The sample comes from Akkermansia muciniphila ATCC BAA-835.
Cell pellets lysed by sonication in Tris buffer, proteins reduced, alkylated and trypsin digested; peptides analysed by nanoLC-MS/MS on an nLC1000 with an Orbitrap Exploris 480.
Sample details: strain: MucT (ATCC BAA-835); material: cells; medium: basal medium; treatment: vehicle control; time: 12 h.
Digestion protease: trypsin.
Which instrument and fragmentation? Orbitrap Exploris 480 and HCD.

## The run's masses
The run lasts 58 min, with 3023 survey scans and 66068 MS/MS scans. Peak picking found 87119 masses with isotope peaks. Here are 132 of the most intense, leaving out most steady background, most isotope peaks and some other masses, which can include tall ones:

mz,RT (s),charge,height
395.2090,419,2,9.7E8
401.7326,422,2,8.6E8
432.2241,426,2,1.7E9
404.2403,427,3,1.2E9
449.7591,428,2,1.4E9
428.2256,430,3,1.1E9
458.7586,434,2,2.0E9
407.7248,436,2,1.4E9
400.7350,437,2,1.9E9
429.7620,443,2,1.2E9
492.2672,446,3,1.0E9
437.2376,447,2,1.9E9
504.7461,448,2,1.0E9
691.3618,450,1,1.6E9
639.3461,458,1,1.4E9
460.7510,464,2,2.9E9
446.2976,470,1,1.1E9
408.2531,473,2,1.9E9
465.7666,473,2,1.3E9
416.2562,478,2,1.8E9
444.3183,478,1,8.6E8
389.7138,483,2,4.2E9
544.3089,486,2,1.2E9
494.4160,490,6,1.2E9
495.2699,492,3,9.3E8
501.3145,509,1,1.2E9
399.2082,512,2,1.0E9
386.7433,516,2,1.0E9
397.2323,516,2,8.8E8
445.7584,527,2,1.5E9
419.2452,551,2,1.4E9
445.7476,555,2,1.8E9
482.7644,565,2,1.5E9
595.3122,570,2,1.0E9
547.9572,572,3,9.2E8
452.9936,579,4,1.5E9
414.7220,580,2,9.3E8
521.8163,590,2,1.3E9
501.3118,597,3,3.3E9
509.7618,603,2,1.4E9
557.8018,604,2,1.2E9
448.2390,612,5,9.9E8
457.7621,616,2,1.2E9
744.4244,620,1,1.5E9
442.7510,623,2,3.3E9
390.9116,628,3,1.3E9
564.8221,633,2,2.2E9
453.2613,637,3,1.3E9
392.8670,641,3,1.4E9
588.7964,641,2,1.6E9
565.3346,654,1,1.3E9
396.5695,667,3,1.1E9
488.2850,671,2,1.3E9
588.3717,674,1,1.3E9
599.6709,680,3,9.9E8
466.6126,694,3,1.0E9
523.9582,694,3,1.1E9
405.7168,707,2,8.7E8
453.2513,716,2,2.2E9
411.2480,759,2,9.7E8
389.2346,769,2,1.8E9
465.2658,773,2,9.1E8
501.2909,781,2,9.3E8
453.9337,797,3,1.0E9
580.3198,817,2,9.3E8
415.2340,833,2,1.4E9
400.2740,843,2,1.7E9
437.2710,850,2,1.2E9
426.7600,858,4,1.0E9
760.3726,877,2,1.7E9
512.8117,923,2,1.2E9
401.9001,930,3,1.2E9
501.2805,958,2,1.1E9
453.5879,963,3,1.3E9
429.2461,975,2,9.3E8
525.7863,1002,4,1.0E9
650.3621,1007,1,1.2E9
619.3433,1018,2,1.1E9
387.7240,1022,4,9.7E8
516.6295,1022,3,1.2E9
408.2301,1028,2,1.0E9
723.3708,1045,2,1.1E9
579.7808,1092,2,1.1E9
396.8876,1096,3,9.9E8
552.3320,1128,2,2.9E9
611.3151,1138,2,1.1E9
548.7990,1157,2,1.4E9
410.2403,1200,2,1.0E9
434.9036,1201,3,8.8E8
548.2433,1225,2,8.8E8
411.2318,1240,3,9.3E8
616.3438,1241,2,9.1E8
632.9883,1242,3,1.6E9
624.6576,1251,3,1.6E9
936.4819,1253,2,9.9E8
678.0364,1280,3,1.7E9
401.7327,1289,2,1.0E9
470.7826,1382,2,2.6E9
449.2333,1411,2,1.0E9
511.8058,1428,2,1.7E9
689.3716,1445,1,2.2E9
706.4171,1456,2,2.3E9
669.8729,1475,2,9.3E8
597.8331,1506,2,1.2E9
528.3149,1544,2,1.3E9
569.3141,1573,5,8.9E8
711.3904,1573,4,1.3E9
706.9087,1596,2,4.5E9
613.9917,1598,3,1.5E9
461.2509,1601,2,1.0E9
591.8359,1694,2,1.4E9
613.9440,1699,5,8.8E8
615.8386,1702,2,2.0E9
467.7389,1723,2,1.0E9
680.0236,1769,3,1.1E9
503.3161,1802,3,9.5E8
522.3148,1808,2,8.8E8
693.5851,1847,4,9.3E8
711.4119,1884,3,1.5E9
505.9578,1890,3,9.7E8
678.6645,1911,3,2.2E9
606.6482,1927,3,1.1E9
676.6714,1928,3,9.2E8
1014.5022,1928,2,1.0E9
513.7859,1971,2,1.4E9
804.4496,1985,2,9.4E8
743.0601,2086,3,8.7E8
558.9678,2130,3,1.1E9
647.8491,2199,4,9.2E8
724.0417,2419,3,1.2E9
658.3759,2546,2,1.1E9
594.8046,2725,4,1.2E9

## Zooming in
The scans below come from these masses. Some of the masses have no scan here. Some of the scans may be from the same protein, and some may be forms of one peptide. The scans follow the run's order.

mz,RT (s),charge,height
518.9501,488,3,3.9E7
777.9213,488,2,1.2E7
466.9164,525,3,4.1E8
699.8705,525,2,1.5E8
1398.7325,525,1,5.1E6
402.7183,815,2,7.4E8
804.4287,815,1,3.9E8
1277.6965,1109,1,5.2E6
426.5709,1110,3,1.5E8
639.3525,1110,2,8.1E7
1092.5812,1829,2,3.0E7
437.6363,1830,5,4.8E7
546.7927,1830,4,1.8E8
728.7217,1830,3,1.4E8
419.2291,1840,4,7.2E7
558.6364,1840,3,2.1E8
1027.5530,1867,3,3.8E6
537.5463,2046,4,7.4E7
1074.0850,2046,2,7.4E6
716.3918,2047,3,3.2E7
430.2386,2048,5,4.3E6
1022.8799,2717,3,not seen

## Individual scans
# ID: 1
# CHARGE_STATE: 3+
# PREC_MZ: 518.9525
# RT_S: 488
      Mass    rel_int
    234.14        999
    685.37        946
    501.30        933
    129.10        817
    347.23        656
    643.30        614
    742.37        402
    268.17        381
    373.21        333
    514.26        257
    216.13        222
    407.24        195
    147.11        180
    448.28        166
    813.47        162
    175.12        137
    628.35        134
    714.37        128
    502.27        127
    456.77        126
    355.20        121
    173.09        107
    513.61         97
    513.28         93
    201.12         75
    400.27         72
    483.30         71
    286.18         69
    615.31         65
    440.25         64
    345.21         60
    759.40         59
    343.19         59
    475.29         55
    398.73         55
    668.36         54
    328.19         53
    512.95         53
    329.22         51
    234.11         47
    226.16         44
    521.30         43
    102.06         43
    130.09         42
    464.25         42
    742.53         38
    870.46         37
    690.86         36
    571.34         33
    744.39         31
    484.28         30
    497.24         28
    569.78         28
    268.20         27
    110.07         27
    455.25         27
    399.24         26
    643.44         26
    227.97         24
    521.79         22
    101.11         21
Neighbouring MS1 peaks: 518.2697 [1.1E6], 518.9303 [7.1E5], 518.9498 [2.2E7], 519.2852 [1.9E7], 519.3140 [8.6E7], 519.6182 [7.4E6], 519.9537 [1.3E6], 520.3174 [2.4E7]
Marked peaks: y(1) +R = 175.12, y(3) +PK = 400.27, y(6) +GGN = 628.35, y(7) +G = 685.37, y(7)++ = 343.19, y(8) +K = 813.47, y(8)++ = 407.24, y(9)++ +V = 456.77, y(10)++ +E = 521.30, b(3) +RLE = 399.24, b(4) +D = 514.26, b(5) +E = 643.30, b(6) +V = 742.37, b(7) +K = 870.46, b(8)++ +G = 464.25, b(13)++ = 690.86, y(7)-NH3 = 668.36, y(8)-NH3++ = 398.73, b(4)-NH3 = 497.24, b(11)-NH3++ = 569.78, precursor-H2O+++ = 512.95, precursor-NH3+++ = 513.28, imm(K) = 101.11, imm(E) = 102.06, precursor-NH3+++ isotope = 513.61
Proposed peptide: RLEDEVKGGGNPKR
Assignment confidence: high
From: Phosphoenolpyruvate carboxykinase [GTP] (pckG, B2URF0)

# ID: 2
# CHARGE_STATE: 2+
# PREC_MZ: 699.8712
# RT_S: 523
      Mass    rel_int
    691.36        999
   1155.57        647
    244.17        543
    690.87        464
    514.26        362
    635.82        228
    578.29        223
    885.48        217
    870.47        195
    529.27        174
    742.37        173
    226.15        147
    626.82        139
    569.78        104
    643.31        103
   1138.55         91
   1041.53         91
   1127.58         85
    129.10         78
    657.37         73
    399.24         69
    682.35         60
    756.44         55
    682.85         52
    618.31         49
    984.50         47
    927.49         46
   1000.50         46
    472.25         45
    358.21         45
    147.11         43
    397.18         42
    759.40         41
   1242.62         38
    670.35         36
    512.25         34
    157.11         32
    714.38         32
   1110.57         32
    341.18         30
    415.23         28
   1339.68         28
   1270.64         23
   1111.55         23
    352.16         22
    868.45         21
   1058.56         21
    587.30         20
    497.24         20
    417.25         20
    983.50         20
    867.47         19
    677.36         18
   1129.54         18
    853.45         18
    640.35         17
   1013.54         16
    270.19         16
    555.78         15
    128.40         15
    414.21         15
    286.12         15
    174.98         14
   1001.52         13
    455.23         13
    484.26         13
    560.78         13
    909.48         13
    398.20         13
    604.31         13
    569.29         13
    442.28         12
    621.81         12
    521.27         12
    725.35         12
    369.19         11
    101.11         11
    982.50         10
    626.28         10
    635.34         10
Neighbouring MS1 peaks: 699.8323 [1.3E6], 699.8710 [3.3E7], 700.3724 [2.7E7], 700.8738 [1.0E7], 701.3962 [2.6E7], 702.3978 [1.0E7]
Against scan 1, the neutral mass is about 156.11 Da lighter. Shared peaks include that scan's b(3), b(4), b(5), b(6) and b(7). Moved by the same mass: scan 1's y(3) to 244.17 (y(2) here), y(6) to 472.25 (y(5) here), y(7) to 529.27 (y(6) here), y(8) to 657.37 (y(7) here).
Marked peaks: y(1) +K = 147.11, y(2) +P = 244.17, y(3) +N = 358.21, y(4) +G = 415.23, y(5) +G = 472.25, y(6) +G = 529.27, y(7) +K = 657.37, y(8) +V = 756.44, y(9) +E = 885.48, y(10) +D = 1000.50, y(11) +E = 1129.54, y(12) +L = 1242.62, y(12)++ = 621.81, b(2) +RL = 270.19, b(3) +E = 399.24, b(4) +D = 514.26, b(5) +E = 643.31, b(6) +V = 742.37, b(7) +K = 870.47, b(8) +G = 927.49, b(10) +GG = 1041.53, b(10)++ = 521.27, b(11) +N = 1155.57, b(11)++ = 578.29, b(12)++ +P = 626.82, y(1)-H2O = 129.10, y(2)-H2O = 226.15, y(3)-NH3 = 341.18, y(4)-NH3 = 398.20, y(5)-NH3 = 455.23, y(7)-NH3 = 640.35, y(9)-H2O = 867.47, y(9)-NH3 = 868.45, y(10)-H2O = 982.50, b(4)-NH3 = 497.24, b(5)-NH3 = 626.28, b(6)-NH3 = 725.35, b(7)-NH3 = 853.45, b(8)-H2O = 909.48, b(11)-NH3 = 1138.55, b(11)-H2O++ = 569.29, b(11)-NH3++ = 569.78, b(12)-NH3++ = 618.31, a(6) = 714.38, a(10) = 1013.54, a(11) = 1127.58, precursor-H2O++ = 690.87, precursor-NH3++ = 691.36, GGGN internal = 286.12, imm(K) = 101.11
Proposed peptide: RLEDEVKGGGNPK
Assignment confidence: high
From: Phosphoenolpyruvate carboxykinase [GTP] (pckG, B2URF0)

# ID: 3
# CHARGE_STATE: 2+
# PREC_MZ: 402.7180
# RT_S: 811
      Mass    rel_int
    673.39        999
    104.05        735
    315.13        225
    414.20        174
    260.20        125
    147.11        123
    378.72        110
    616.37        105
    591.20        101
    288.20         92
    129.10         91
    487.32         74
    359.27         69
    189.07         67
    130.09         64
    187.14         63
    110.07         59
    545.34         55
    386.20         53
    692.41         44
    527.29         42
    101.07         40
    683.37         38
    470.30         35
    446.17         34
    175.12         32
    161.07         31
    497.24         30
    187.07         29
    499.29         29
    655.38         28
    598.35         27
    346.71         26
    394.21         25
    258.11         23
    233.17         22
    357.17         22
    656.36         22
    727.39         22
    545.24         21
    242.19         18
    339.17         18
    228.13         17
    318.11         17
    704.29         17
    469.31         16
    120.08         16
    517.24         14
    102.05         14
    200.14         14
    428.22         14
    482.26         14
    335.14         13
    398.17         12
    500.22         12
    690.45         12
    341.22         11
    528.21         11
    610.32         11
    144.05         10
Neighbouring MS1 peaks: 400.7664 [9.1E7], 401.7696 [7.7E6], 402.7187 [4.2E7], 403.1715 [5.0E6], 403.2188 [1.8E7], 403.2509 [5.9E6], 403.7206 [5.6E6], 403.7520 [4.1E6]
Marked peaks: y(1) +K = 147.11, y(2) +L = 260.20, y(3) +V = 359.27, y(4) +Q = 487.32, y(5) +E = 616.37, y(6) +G = 673.39, b(2) +MG = 189.07, b(3) +E = 318.11, b(4) +Q = 446.17, b(5) +V = 545.24, y(1)-H2O = 129.10, y(1)-NH3 = 130.09, y(2)-H2O = 242.19, y(4)-H2O = 469.31, y(4)-NH3 = 470.30, y(5)-H2O = 598.35, y(6)-H2O = 655.38, y(6)-NH3 = 656.36, b(5)-NH3 = 528.21, a(2) = 161.07, a(5) = 517.24, precursor-NH3++ = 394.21, GE internal = 187.07, QV-CO internal = 200.14, QV internal = 228.13, EQ internal = 258.11, GEQ internal = 315.13, QVL internal = 341.22, GEQV internal = 414.20, imm(Q) = 101.07, imm(E) = 102.05, imm(M) = 104.05
Proposed peptide: MGEQVLK
Assignment confidence: high
From: Phosphoenolpyruvate carboxykinase [GTP] (pckG, B2URF0)

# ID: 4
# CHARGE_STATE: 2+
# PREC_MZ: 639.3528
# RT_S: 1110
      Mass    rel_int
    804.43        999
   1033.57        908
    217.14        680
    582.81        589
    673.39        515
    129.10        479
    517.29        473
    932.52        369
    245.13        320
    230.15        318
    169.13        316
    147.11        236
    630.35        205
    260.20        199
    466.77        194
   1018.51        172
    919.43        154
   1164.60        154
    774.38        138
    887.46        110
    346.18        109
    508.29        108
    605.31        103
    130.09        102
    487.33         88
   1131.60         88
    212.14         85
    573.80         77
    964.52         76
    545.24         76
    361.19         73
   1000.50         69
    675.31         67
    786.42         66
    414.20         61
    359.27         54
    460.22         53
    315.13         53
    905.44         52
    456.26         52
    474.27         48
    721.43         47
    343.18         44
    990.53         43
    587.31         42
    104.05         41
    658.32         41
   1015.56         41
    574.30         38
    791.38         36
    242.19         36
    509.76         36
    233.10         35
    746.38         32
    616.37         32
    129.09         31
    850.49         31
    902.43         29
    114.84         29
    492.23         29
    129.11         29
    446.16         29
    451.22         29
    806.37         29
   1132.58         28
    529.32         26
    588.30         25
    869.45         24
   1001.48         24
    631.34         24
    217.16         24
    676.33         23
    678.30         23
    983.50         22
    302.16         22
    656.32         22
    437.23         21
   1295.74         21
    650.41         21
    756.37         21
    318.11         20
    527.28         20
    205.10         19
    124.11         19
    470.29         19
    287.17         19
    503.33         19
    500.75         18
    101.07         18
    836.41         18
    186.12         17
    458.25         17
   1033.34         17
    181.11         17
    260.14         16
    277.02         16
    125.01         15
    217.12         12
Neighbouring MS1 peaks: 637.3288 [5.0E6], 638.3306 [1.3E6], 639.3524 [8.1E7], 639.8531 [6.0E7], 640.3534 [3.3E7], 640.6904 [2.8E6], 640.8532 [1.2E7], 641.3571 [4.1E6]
Against scan 3, the neutral mass is about 473.27 Da heavier. Shared peaks include that scan's y(1), y(2), y(3), y(4), y(5) and y(6). Shifted by that mass: scan 3's b(3) to 791.38 (b(7) here), b(4) to 919.43 (b(8) here), b(5) to 1018.51 (b(9) here).
Marked peaks: y(1) +K = 147.11, y(2) +L = 260.20, y(3) +V = 359.27, y(4) +Q = 487.33, y(5) +E = 616.37, y(6) +G = 673.39, y(7) +M = 804.43, y(8) +K = 932.52, y(8)++ = 466.77, y(9) +T = 1033.57, y(9)++ = 517.29, y(10) +M = 1164.60, y(10)++ = 582.81, b(2) +IM = 245.13, b(3) +T = 346.18, b(4) +K = 474.27, b(5) +M = 605.31, b(7) +GE = 791.38, b(8) +Q = 919.43, b(8)++ = 460.22, b(9) +V = 1018.51, b(9)++ = 509.76, b(10) +L = 1131.60, y(1)-H2O = 129.10, y(1)-NH3 = 130.09, y(2)-H2O = 242.19, y(7)-H2O = 786.42, y(8)-NH3++ = 458.25, y(9)-H2O = 1015.56, y(9)-H2O++ = 508.29, y(10)-H2O++ = 573.80, y(10)-NH3++ = 574.30, b(4)-H2O = 456.26, b(5)-H2O = 587.31, b(8)-H2O++ = 451.22, b(9)-H2O = 1000.50, b(9)-NH3 = 1001.48, b(9)-H2O++ = 500.75, a(2) = 217.14, precursor-H2O++ = 630.35, MT-CO internal = 205.10, TK-H2O internal = 212.14, TK internal = 230.15, MT internal = 233.10, GEQ internal = 315.13, MGE internal = 318.11, MTK-H2O internal = 343.18, MTK internal = 361.19, GEQV internal = 414.20, MTKM internal = 492.23, imm(Q) = 101.07, imm(M) = 104.05
Proposed peptide: IMTKMGEQVLK
Assignment confidence: high
From: Phosphoenolpyruvate carboxykinase [GTP] (pckG, B2URF0)
Apparently also in the isolation window: GSGINEAFTVRK/2 at m/z 639.85, with y(4) = 503.33, y(6) = 721.43, y(8) = 964.52, b(11) = 1132.58

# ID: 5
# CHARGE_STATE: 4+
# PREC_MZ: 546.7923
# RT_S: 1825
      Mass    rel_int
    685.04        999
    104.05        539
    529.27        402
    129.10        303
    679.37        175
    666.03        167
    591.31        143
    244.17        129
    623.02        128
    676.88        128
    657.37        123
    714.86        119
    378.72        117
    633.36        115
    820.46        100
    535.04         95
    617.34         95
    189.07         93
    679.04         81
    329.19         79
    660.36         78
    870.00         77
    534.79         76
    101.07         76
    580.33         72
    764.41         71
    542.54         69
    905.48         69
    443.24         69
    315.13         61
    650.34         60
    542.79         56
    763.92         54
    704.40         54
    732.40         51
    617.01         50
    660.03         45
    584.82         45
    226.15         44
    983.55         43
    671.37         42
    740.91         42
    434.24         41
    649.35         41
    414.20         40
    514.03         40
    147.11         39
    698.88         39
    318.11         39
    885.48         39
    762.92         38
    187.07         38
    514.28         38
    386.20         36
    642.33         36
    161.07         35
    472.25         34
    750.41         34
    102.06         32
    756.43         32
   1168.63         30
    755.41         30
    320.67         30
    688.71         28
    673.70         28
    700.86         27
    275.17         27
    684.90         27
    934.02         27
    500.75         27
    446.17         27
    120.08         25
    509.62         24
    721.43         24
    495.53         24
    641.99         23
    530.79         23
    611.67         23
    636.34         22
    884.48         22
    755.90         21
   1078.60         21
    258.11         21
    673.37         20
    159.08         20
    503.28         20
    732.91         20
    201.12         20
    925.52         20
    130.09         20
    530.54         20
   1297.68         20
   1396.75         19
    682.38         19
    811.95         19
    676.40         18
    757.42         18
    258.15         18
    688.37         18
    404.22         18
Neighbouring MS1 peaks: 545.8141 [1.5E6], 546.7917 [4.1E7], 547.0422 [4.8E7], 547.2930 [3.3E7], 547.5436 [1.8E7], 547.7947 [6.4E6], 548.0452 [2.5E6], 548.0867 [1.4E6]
Relative to scan 2, the neutral mass is about 785.41 Da heavier. Recurring here: scan 2's y(1), y(2), y(5), y(6), y(7), y(8) and y(9).
Marked peaks: y(1) +K = 147.11, y(2) +P = 244.17, y(5) +GGN = 472.25, y(6) +G = 529.27, y(7) +K = 657.37, y(7)++ = 329.19, y(8) +V = 756.43, y(8)++ = 378.72, y(9) +E = 885.48, y(9)++ = 443.24, y(10)++ +D = 500.75, y(14)++ = 763.92, y(14)+++ = 509.62, y(15)++ +L = 820.46, y(16)++ +V = 870.00, y(16)+++ = 580.33, y(17)++ +Q = 934.02, y(17)+++ = 623.02, y(18)+++ +E = 666.03, y(19)+++ +G = 685.04, y(19)++++ = 514.03, b(2) +MG = 189.07, b(3) +E = 318.11, b(4) +Q = 446.17, b(11)++ = 650.34, b(12)++ +E = 714.86, y(1)-H2O = 129.10, y(1)-NH3 = 130.09, y(2)-H2O = 226.15, y(7)-NH3++ = 320.67, y(9)-H2O++ = 434.24, y(15)-NH3++ = 811.95, y(17)-NH3++ = 925.52, a(2) = 161.07, precursor-NH3++++ = 542.54, GE-CO internal = 159.08, GE internal = 187.07, EQ internal = 258.11, GEQ internal = 315.13, GEQV internal = 414.20, imm(Q) = 101.07, imm(E) = 102.06, imm(M) = 104.05, y(19)++++ isotope = 514.28, precursor-NH3++++ isotope = 542.79
Proposed peptide: MGEQVLKRLEDEVKGGGNPK
Assignment confidence: high
From: Phosphoenolpyruvate carboxykinase [GTP] (pckG, B2URF0)

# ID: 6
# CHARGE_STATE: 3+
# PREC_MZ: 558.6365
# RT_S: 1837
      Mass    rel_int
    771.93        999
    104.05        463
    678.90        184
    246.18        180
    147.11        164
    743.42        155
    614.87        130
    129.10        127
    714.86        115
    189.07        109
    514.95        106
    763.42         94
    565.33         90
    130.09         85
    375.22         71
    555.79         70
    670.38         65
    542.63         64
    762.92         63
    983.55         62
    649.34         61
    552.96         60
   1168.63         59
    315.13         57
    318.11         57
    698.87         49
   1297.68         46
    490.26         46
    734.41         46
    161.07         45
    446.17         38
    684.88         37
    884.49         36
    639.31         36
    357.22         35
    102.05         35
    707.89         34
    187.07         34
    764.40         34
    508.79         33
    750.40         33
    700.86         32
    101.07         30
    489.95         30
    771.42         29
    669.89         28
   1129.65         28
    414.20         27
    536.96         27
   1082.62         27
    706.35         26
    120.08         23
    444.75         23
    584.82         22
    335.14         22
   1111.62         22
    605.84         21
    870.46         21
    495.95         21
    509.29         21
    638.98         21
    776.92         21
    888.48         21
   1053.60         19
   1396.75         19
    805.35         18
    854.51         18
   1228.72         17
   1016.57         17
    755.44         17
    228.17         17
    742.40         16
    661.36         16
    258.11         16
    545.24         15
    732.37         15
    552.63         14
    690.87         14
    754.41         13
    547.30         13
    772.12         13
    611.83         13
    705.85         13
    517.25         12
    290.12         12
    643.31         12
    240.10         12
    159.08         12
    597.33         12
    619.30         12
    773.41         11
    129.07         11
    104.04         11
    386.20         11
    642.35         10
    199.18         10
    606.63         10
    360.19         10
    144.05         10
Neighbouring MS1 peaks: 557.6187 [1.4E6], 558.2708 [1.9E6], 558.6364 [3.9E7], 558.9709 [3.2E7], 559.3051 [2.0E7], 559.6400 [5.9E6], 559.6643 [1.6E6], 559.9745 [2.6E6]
Compared with scan 5, the neutral mass is about 510.25 Da lighter. Shared peaks include scan 5's b(2), b(3), b(4), b(12)++ and y(1). Moved by the same mass, divided by the ion's charge: that scan's y(8) to 246.18 (y(2) here), y(9) to 375.22 (y(3) here), y(14)++ to 508.79 (y(8)++ here), y(15)++ to 565.33 (y(9)++ here), y(16)++ to 614.87 (y(10)++ here).
Marked peaks: y(1) +K = 147.11, y(2) +V = 246.18, y(3) +E = 375.22, y(5) +ED = 619.30, y(6) +L = 732.37, y(7) +R = 888.48, y(7)++ = 444.75, y(8) +K = 1016.57, y(8)++ = 508.79, y(9) +L = 1129.65, y(9)++ = 565.33, y(10) +V = 1228.72, y(10)++ = 614.87, y(11)++ +Q = 678.90, y(12)++ +E = 743.42, y(12)+++ = 495.95, y(13)++ +G = 771.93, y(13)+++ = 514.95, b(2) +MG = 189.07, b(3) +E = 318.11, b(4) +Q = 446.17, b(5) +V = 545.24, b(12)++ = 714.86, b(13)++ +V = 764.40, y(1)-H2O = 129.10, y(1)-NH3 = 130.09, y(2)-H2O = 228.17, y(3)-H2O = 357.22, y(7)-H2O = 870.46, y(11)-H2O++ = 669.89, y(11)-NH3++ = 670.38, y(12)-H2O++ = 734.41, y(13)-H2O++ = 762.92, y(13)-NH3++ = 763.42, b(12)-H2O++ = 705.85, b(12)-NH3++ = 706.35, a(2) = 161.07, a(3) = 290.12, a(5) = 517.25, precursor-H2O+++ = 552.63, precursor-NH3+++ = 552.96, GE-CO internal = 159.08, GE internal = 187.07, EQ-H2O internal = 240.10, EQ internal = 258.11, GEQ internal = 315.13, GEQV internal = 414.20, imm(Q) = 101.07, imm(E) = 102.05, imm(M) = 104.05
Proposed peptide: MGEQVLKRLEDEVK
Assignment confidence: high
From: Phosphoenolpyruvate carboxykinase [GTP] (pckG, B2URF0)

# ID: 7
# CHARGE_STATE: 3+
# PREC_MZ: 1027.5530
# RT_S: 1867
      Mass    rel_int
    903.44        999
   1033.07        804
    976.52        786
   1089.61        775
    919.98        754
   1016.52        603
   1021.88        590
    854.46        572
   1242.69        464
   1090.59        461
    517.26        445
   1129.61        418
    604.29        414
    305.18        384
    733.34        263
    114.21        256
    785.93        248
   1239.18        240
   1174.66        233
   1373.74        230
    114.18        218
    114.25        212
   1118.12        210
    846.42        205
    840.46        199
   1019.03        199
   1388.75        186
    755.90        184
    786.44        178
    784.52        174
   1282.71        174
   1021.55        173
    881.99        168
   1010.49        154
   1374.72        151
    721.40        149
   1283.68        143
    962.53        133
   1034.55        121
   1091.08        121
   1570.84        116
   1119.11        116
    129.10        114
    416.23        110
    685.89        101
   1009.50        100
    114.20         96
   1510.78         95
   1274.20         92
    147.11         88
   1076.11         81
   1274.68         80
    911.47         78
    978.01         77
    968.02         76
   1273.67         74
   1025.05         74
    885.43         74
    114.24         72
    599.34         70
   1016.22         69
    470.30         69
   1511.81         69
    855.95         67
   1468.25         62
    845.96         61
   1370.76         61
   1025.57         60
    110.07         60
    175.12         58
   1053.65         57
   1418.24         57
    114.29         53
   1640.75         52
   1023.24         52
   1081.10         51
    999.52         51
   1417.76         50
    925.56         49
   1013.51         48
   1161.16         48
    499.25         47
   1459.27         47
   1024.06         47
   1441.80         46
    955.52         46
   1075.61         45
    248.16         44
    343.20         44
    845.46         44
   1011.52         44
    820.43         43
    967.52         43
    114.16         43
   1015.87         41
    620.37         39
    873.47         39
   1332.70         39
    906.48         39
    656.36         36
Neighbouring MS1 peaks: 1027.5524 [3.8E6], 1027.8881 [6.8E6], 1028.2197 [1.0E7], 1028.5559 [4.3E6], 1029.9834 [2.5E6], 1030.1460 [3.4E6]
Marked peaks: y(1) +K = 147.11, y(2) +T = 248.16, y(3) +G = 305.18, y(5) +PD = 517.26, y(6) +S = 604.29, y(7) +E = 733.34, y(8) +I = 846.42, y(9) +G = 903.44, y(10) +L = 1016.52, y(11) +L = 1129.61, y(12) +L = 1242.69, y(13) +M = 1373.74, y(14) +H = 1510.78, y(14)++ = 755.90, y(15)++ +E = 820.43, y(16)++ +A = 855.95, b(4) = 343.20, b(9) = 925.56, b(10) +K = 1053.65, b(11)++ +W = 620.37, b(12) +M = 1370.76, b(12)++ = 685.89, b(13) +A = 1441.80, b(13)++ = 721.40, b(14) +E = 1570.84, b(14)++ = 785.93, b(15)++ +H = 854.46, b(16)++ +M = 919.98, b(17)++ +L = 976.52, b(18)++ +L = 1033.07, b(19)++ +L = 1089.61, b(20)++ +G = 1118.12, b(21)++ +I = 1174.66, b(22)++ +E = 1239.18, b(23)++ +S = 1282.71, b(25)++ +PD = 1388.75, y(1)-H2O = 129.10, y(5)-H2O = 499.25, y(9)-H2O = 885.43, b(15)-H2O++ = 845.46, b(15)-NH3++ = 845.96, b(16)-NH3++ = 911.47, b(17)-H2O++ = 967.52, b(17)-NH3++ = 968.02, b(18)-H2O++ = 1024.06, b(19)-NH3++ = 1081.10, b(23)-NH3++ = 1274.20, b(27)-NH3++ = 1459.27, precursor-H2O+++ = 1021.55, precursor-NH3+++ = 1021.88, imm(H) = 110.07
Proposed peptide: IASAIARKNKWMAEHMLLLGIESPDGTK
Assignment confidence: high
From: Phosphoenolpyruvate carboxykinase [GTP] (pckG, B2URF0)

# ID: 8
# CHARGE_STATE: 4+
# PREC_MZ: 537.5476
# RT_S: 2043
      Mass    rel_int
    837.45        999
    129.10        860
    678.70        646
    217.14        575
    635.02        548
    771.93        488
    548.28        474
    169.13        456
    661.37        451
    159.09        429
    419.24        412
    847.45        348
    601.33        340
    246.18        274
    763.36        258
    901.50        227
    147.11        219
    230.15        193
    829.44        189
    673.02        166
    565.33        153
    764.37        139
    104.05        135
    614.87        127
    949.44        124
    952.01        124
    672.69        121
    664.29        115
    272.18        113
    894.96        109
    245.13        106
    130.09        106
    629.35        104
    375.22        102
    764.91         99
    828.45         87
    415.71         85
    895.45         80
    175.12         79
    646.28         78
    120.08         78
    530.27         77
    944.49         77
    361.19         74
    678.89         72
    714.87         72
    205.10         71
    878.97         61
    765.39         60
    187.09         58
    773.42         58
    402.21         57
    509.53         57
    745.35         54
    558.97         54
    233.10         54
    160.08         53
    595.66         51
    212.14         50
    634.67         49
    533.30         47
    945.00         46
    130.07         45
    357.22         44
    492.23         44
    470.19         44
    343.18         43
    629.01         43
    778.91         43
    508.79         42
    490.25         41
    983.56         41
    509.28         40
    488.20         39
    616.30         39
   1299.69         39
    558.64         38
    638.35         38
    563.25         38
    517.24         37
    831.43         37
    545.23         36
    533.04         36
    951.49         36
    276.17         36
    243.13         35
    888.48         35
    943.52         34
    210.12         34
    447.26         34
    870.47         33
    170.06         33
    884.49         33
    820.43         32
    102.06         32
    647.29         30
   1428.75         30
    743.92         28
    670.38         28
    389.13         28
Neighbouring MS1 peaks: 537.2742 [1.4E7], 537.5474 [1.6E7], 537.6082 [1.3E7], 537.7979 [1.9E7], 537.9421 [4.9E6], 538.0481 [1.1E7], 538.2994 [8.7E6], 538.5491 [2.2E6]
Compared with scan 6, the neutral mass is about 473.27 Da heavier. Shared peaks include that scan's y(2), y(3), y(7), y(8)++, y(9)++, y(10)++, y(11)++ and y(13)++. Moved by the same mass, divided by the ion's charge: that scan's b(12)++ to 951.49 (b(16)++ here).
Marked peaks: y(1) +K = 147.11, y(2) +V = 246.18, y(3) +E = 375.22, y(4) +D = 490.25, y(7) +RLE = 888.48, y(8)++ +K = 508.79, y(9)++ +L = 565.33, y(10)++ +V = 614.87, y(11)++ +Q = 678.89, y(13)++ +GE = 771.93, y(14)++ +M = 837.45, y(14)+++ = 558.64, y(15)++ +K = 901.50, y(15)+++ = 601.33, y(16)++ +T = 952.01, y(16)+++ = 635.02, y(17)+++ +M = 678.70, b(2) +IM = 245.13, b(16)++ = 951.49, b(16)+++ = 634.67, y(1)-H2O = 129.10, y(1)-NH3 = 130.09, y(3)-H2O = 357.22, y(7)-H2O = 870.47, y(11)-NH3++ = 670.38, y(14)-H2O++ = 828.45, y(16)-NH3++ = 943.52, a(2) = 217.14, precursor-H2O++++ = 533.04, MT-CO internal = 205.10, TK-H2O internal = 212.14, TK internal = 230.15, MT internal = 233.10, LE internal = 243.13, MTK-H2O internal = 343.18, MTK internal = 361.19, MTKM internal = 492.23, imm(E) = 102.06, imm(M) = 104.05, precursor-H2O++++ isotope = 533.30, y(14)+++ isotope = 558.97
Proposed peptide: IMTKMGEQVLKRLEDEVK
Assignment confidence: high
From: Phosphoenolpyruvate carboxykinase [GTP] (pckG, B2URF0)
Apparently also in the isolation window: FKDGDTVWIEPFR/3 at m/z 537.27, with y(1) = 175.12, b(2) = 276.17, y(3) = 419.24, y(4) = 548.28, b(5) = 563.25, y(5) = 661.37, b(6) = 664.29, b(7) = 763.36, y(6) = 847.45, b(8) = 949.44

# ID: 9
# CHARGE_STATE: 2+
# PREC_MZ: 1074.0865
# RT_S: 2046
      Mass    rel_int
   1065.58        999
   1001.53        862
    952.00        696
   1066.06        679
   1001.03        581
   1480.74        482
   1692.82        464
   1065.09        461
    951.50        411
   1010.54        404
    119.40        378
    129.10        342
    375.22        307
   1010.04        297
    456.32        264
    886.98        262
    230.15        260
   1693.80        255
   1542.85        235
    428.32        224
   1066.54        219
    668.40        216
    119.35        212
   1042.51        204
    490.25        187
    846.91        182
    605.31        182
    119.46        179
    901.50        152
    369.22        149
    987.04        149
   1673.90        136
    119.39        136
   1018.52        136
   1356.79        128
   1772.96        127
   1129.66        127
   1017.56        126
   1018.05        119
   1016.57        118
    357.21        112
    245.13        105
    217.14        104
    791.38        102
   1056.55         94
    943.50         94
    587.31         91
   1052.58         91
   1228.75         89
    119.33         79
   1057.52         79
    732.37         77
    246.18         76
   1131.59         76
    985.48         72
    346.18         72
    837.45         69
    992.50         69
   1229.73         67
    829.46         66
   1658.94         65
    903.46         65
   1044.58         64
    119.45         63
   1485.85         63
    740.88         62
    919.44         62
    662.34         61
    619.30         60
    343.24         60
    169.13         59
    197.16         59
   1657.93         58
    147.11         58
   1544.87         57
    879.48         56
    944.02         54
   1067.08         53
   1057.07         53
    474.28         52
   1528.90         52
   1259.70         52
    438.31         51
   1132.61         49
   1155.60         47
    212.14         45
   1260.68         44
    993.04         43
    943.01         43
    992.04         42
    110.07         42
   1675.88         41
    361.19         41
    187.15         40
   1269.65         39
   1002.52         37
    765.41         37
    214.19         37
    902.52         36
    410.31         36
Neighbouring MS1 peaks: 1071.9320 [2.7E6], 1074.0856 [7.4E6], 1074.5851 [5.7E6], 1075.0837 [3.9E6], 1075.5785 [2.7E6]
The same neutral mass as scan 8, at another charge and at about the same time. Recurring here: that scan's b(16)++, y(1), y(2), y(3), y(4), y(14)++, y(15)++ and y(16)++.
Marked peaks: y(1) +K = 147.11, y(2) +V = 246.18, y(3) +E = 375.22, y(4) +D = 490.25, y(5) +E = 619.30, y(6) +L = 732.37, y(8) +KR = 1016.57, y(9) +L = 1129.66, y(10) +V = 1228.75, y(11) +Q = 1356.79, y(12) +E = 1485.85, y(13) +G = 1542.85, y(14) +M = 1673.90, y(14)++ = 837.45, y(15)++ +K = 901.50, y(16)++ +T = 952.00, y(17)++ +M = 1017.56, b(2) +IM = 245.13, b(3) +T = 346.18, b(4) +K = 474.28, b(5) +M = 605.31, b(6) +G = 662.34, b(7) +E = 791.38, b(8) +Q = 919.44, b(9) +V = 1018.52, b(10) +L = 1131.59, b(11) +K = 1259.70, b(13) +RL = 1528.90, b(14) +E = 1657.93, b(14)++ = 829.46, b(15) +D = 1772.96, b(15)++ = 886.98, b(16)++ +E = 951.50, b(17)++ +V = 1001.03, y(1)-H2O = 129.10, y(3)-H2O = 357.21, y(16)-H2O++ = 943.01, y(16)-NH3++ = 943.50, b(5)-H2O = 587.31, b(17)-H2O++ = 992.04, b(17)-NH3++ = 992.50, a(2) = 217.14, precursor-H2O++ = 1065.09, precursor-NH3++ = 1065.58, TK-H2O internal = 212.14, TK internal = 230.15, MTK internal = 361.19, b(17)++ isotope = 1001.53, b(14) isotope = 1658.94
Proposed peptide: IMTKMGEQVLKRLEDEVK
Assignment confidence: high
From: Phosphoenolpyruvate carboxykinase [GTP] (pckG, B2URF0)
Apparently also in the isolation window: KITIPDPNNIGPMTTWPPR/2 at m/z 1074.57, with b(3) = 343.24, y(3) = 369.22, b(4) = 456.32, b(6) = 668.40, y(9) = 1042.51, y(10) = 1155.60, y(11) = 1269.65, y(13) = 1480.74, y(15) = 1692.82

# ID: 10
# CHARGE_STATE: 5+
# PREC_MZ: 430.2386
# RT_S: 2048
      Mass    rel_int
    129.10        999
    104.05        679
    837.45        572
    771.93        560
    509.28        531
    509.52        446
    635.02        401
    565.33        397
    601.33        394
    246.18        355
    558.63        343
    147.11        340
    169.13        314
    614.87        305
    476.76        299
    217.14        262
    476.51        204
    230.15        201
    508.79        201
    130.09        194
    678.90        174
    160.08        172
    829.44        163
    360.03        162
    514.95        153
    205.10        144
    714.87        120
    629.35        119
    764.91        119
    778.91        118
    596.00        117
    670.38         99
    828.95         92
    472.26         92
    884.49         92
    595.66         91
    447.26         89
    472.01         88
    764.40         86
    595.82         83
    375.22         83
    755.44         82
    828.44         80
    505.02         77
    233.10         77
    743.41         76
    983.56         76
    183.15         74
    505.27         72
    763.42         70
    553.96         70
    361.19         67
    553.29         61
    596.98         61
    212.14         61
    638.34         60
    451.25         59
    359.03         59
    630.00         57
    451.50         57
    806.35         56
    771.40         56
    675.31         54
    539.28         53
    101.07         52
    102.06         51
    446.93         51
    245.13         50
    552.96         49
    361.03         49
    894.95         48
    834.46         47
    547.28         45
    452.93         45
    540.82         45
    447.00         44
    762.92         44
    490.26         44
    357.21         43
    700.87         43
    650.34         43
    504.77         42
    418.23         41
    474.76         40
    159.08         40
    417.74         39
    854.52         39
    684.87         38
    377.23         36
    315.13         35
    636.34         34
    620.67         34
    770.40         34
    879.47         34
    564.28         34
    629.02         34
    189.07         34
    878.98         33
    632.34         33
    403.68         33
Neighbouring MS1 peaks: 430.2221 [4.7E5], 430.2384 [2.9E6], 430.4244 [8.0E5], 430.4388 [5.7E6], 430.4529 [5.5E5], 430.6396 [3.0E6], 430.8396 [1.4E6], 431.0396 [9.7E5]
The same neutral mass as scan 9, at another charge and at about the same time. Recurring here: scan 9's b(2), y(1), y(2), y(3) and y(14)++.
Marked peaks: y(1) +K = 147.11, y(2) +V = 246.18, y(3) +E = 375.22, y(8)++ = 508.79, y(9)++ +L = 565.33, y(9)+++ = 377.23, y(10)++ +V = 614.87, y(11)++ +Q = 678.90, y(11)+++ = 452.93, y(12)++ +E = 743.41, y(13)++ +G = 771.93, y(13)+++ = 514.95, y(14)++ +M = 837.45, y(14)+++ = 558.63, y(15)+++ +K = 601.33, y(16)+++ +T = 635.02, b(2) +IM = 245.13, y(1)-H2O = 129.10, y(1)-NH3 = 130.09, y(3)-H2O = 357.21, y(11)-NH3++ = 670.38, y(13)-H2O++ = 762.92, y(13)-NH3++ = 763.42, y(14)-H2O++ = 828.44, a(2) = 217.14, MG internal = 189.07, MT-CO internal = 205.10, TK-H2O internal = 212.14, TK internal = 230.15, MT internal = 233.10, GEQ internal = 315.13, MTK internal = 361.19, imm(Q) = 101.07, imm(E) = 102.06, imm(M) = 104.05, y(14)-H2O++ isotope = 828.95
Proposed peptide: IMTKMGEQVLKRLEDEVK
Assignment confidence: high
From: Phosphoenolpyruvate carboxykinase [GTP] (pckG, B2URF0)

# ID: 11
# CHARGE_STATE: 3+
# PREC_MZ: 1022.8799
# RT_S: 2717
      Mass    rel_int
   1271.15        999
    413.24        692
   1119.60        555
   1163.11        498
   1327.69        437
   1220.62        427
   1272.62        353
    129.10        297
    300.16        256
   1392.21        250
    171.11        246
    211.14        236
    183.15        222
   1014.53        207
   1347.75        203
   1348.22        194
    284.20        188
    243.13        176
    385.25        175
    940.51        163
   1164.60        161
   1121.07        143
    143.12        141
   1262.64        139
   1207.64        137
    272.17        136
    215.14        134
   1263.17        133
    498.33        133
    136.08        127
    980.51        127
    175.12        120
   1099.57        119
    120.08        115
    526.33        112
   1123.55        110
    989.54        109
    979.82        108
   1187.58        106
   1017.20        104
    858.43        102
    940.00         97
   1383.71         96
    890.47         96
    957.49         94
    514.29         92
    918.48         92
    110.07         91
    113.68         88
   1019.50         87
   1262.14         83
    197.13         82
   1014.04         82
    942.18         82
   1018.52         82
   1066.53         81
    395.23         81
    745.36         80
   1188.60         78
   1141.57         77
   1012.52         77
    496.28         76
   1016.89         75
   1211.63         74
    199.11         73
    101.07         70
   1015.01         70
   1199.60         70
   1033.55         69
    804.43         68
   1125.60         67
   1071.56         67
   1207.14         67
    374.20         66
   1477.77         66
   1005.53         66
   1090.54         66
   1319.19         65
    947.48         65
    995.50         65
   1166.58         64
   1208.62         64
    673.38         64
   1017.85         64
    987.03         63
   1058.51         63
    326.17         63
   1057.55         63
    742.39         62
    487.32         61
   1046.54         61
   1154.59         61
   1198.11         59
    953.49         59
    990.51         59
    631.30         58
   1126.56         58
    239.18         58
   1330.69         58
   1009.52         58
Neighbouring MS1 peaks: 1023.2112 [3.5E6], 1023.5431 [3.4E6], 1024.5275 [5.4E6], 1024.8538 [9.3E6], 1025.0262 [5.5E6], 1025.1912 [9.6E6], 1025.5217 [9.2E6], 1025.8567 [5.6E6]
Against scan 4, the neutral mass is about 1788.93 Da heavier. The peaks in common include that scan's y(4), y(6), y(7) and y(10).
Marked peaks: y(4) = 487.32, y(6) +GE = 673.38, y(7) +M = 804.43, y(10) +MTK = 1164.60, y(15)++ = 890.47, y(16)++ +V = 940.00, y(17)++ +V = 989.54, y(19)++ +PY = 1119.60, y(20)++ +S = 1163.11, y(21)++ +D = 1220.62, y(22)++ +T = 1271.15, y(23)++ +I = 1327.69, y(24)++ +E = 1392.21, b(2) +IG = 171.11, b(3) +I = 284.20, b(4) +E = 413.24, b(5) +I = 526.33, b(7) +TD = 742.39, b(11) = 1188.60, y(1)-H2O = 129.10, y(17)-H2O++ = 980.51, y(20)-NH3++ = 1154.59, y(21)-H2O++ = 1211.63, y(22)-H2O++ = 1262.14, y(22)-NH3++ = 1262.64, y(23)-NH3++ = 1319.19, y(24)-NH3++ = 1383.71, b(4)-H2O = 395.23, a(2) = 143.12, a(4) = 385.25, a(5) = 498.33, precursor-H2O+++ = 1016.89, precursor-NH3+++ = 1017.20, IT-H2O internal = 197.13, IT internal = 215.14, IE internal = 243.13, GIE internal = 300.16, imm(Q) = 101.07, imm(Y) = 136.08, y(16)++ isotope = 940.51
Proposed peptide: IGIEITDSPYVVTNMRIMTKMGEQVLK
Assignment confidence: high
From: Phosphoenolpyruvate carboxykinase [GTP] (pckG, B2URF0)

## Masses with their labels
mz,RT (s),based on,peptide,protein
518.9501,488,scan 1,RLEDEVKGGGNPKR,pckG
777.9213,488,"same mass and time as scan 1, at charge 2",RLEDEVKGGGNPKR,pckG
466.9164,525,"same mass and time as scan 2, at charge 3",RLEDEVKGGGNPK,pckG
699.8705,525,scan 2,RLEDEVKGGGNPK,pckG
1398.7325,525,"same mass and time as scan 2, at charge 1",RLEDEVKGGGNPK,pckG
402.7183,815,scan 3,MGEQVLK,pckG
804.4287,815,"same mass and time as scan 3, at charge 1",MGEQVLK,pckG
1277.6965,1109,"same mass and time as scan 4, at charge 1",IMTKMGEQVLK,pckG
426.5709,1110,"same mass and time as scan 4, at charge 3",IMTKMGEQVLK,pckG
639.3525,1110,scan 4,IMTKMGEQVLK,pckG
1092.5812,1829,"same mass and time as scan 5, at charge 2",MGEQVLKRLEDEVKGGGNPK,pckG
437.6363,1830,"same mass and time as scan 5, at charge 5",MGEQVLKRLEDEVKGGGNPK,pckG
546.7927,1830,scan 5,MGEQVLKRLEDEVKGGGNPK,pckG
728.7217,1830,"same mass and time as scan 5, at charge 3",MGEQVLKRLEDEVKGGGNPK,pckG
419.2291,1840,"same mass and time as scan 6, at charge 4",MGEQVLKRLEDEVK,pckG
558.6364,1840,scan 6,MGEQVLKRLEDEVK,pckG
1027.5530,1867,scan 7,IASAIARKNKWMAEHMLLLGIESPDGTK,pckG
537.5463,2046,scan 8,IMTKMGEQVLKRLEDEVK,pckG
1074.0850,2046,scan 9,IMTKMGEQVLKRLEDEVK,pckG
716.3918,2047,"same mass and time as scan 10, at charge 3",IMTKMGEQVLKRLEDEVK,pckG
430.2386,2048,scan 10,IMTKMGEQVLKRLEDEVK,pckG
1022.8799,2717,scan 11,IGIEITDSPYVVTNMRIMTKMGEQVLK,pckG

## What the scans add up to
- Scans 1, 2, 3, 4, 5, 6, 7, 8, 9, 10 and 11: 9 peptides of Phosphoenolpyruvate carboxykinase [GTP] (pckG, B2URF0). These scans cover residues 131-171 and 236-263 of its 608 residues.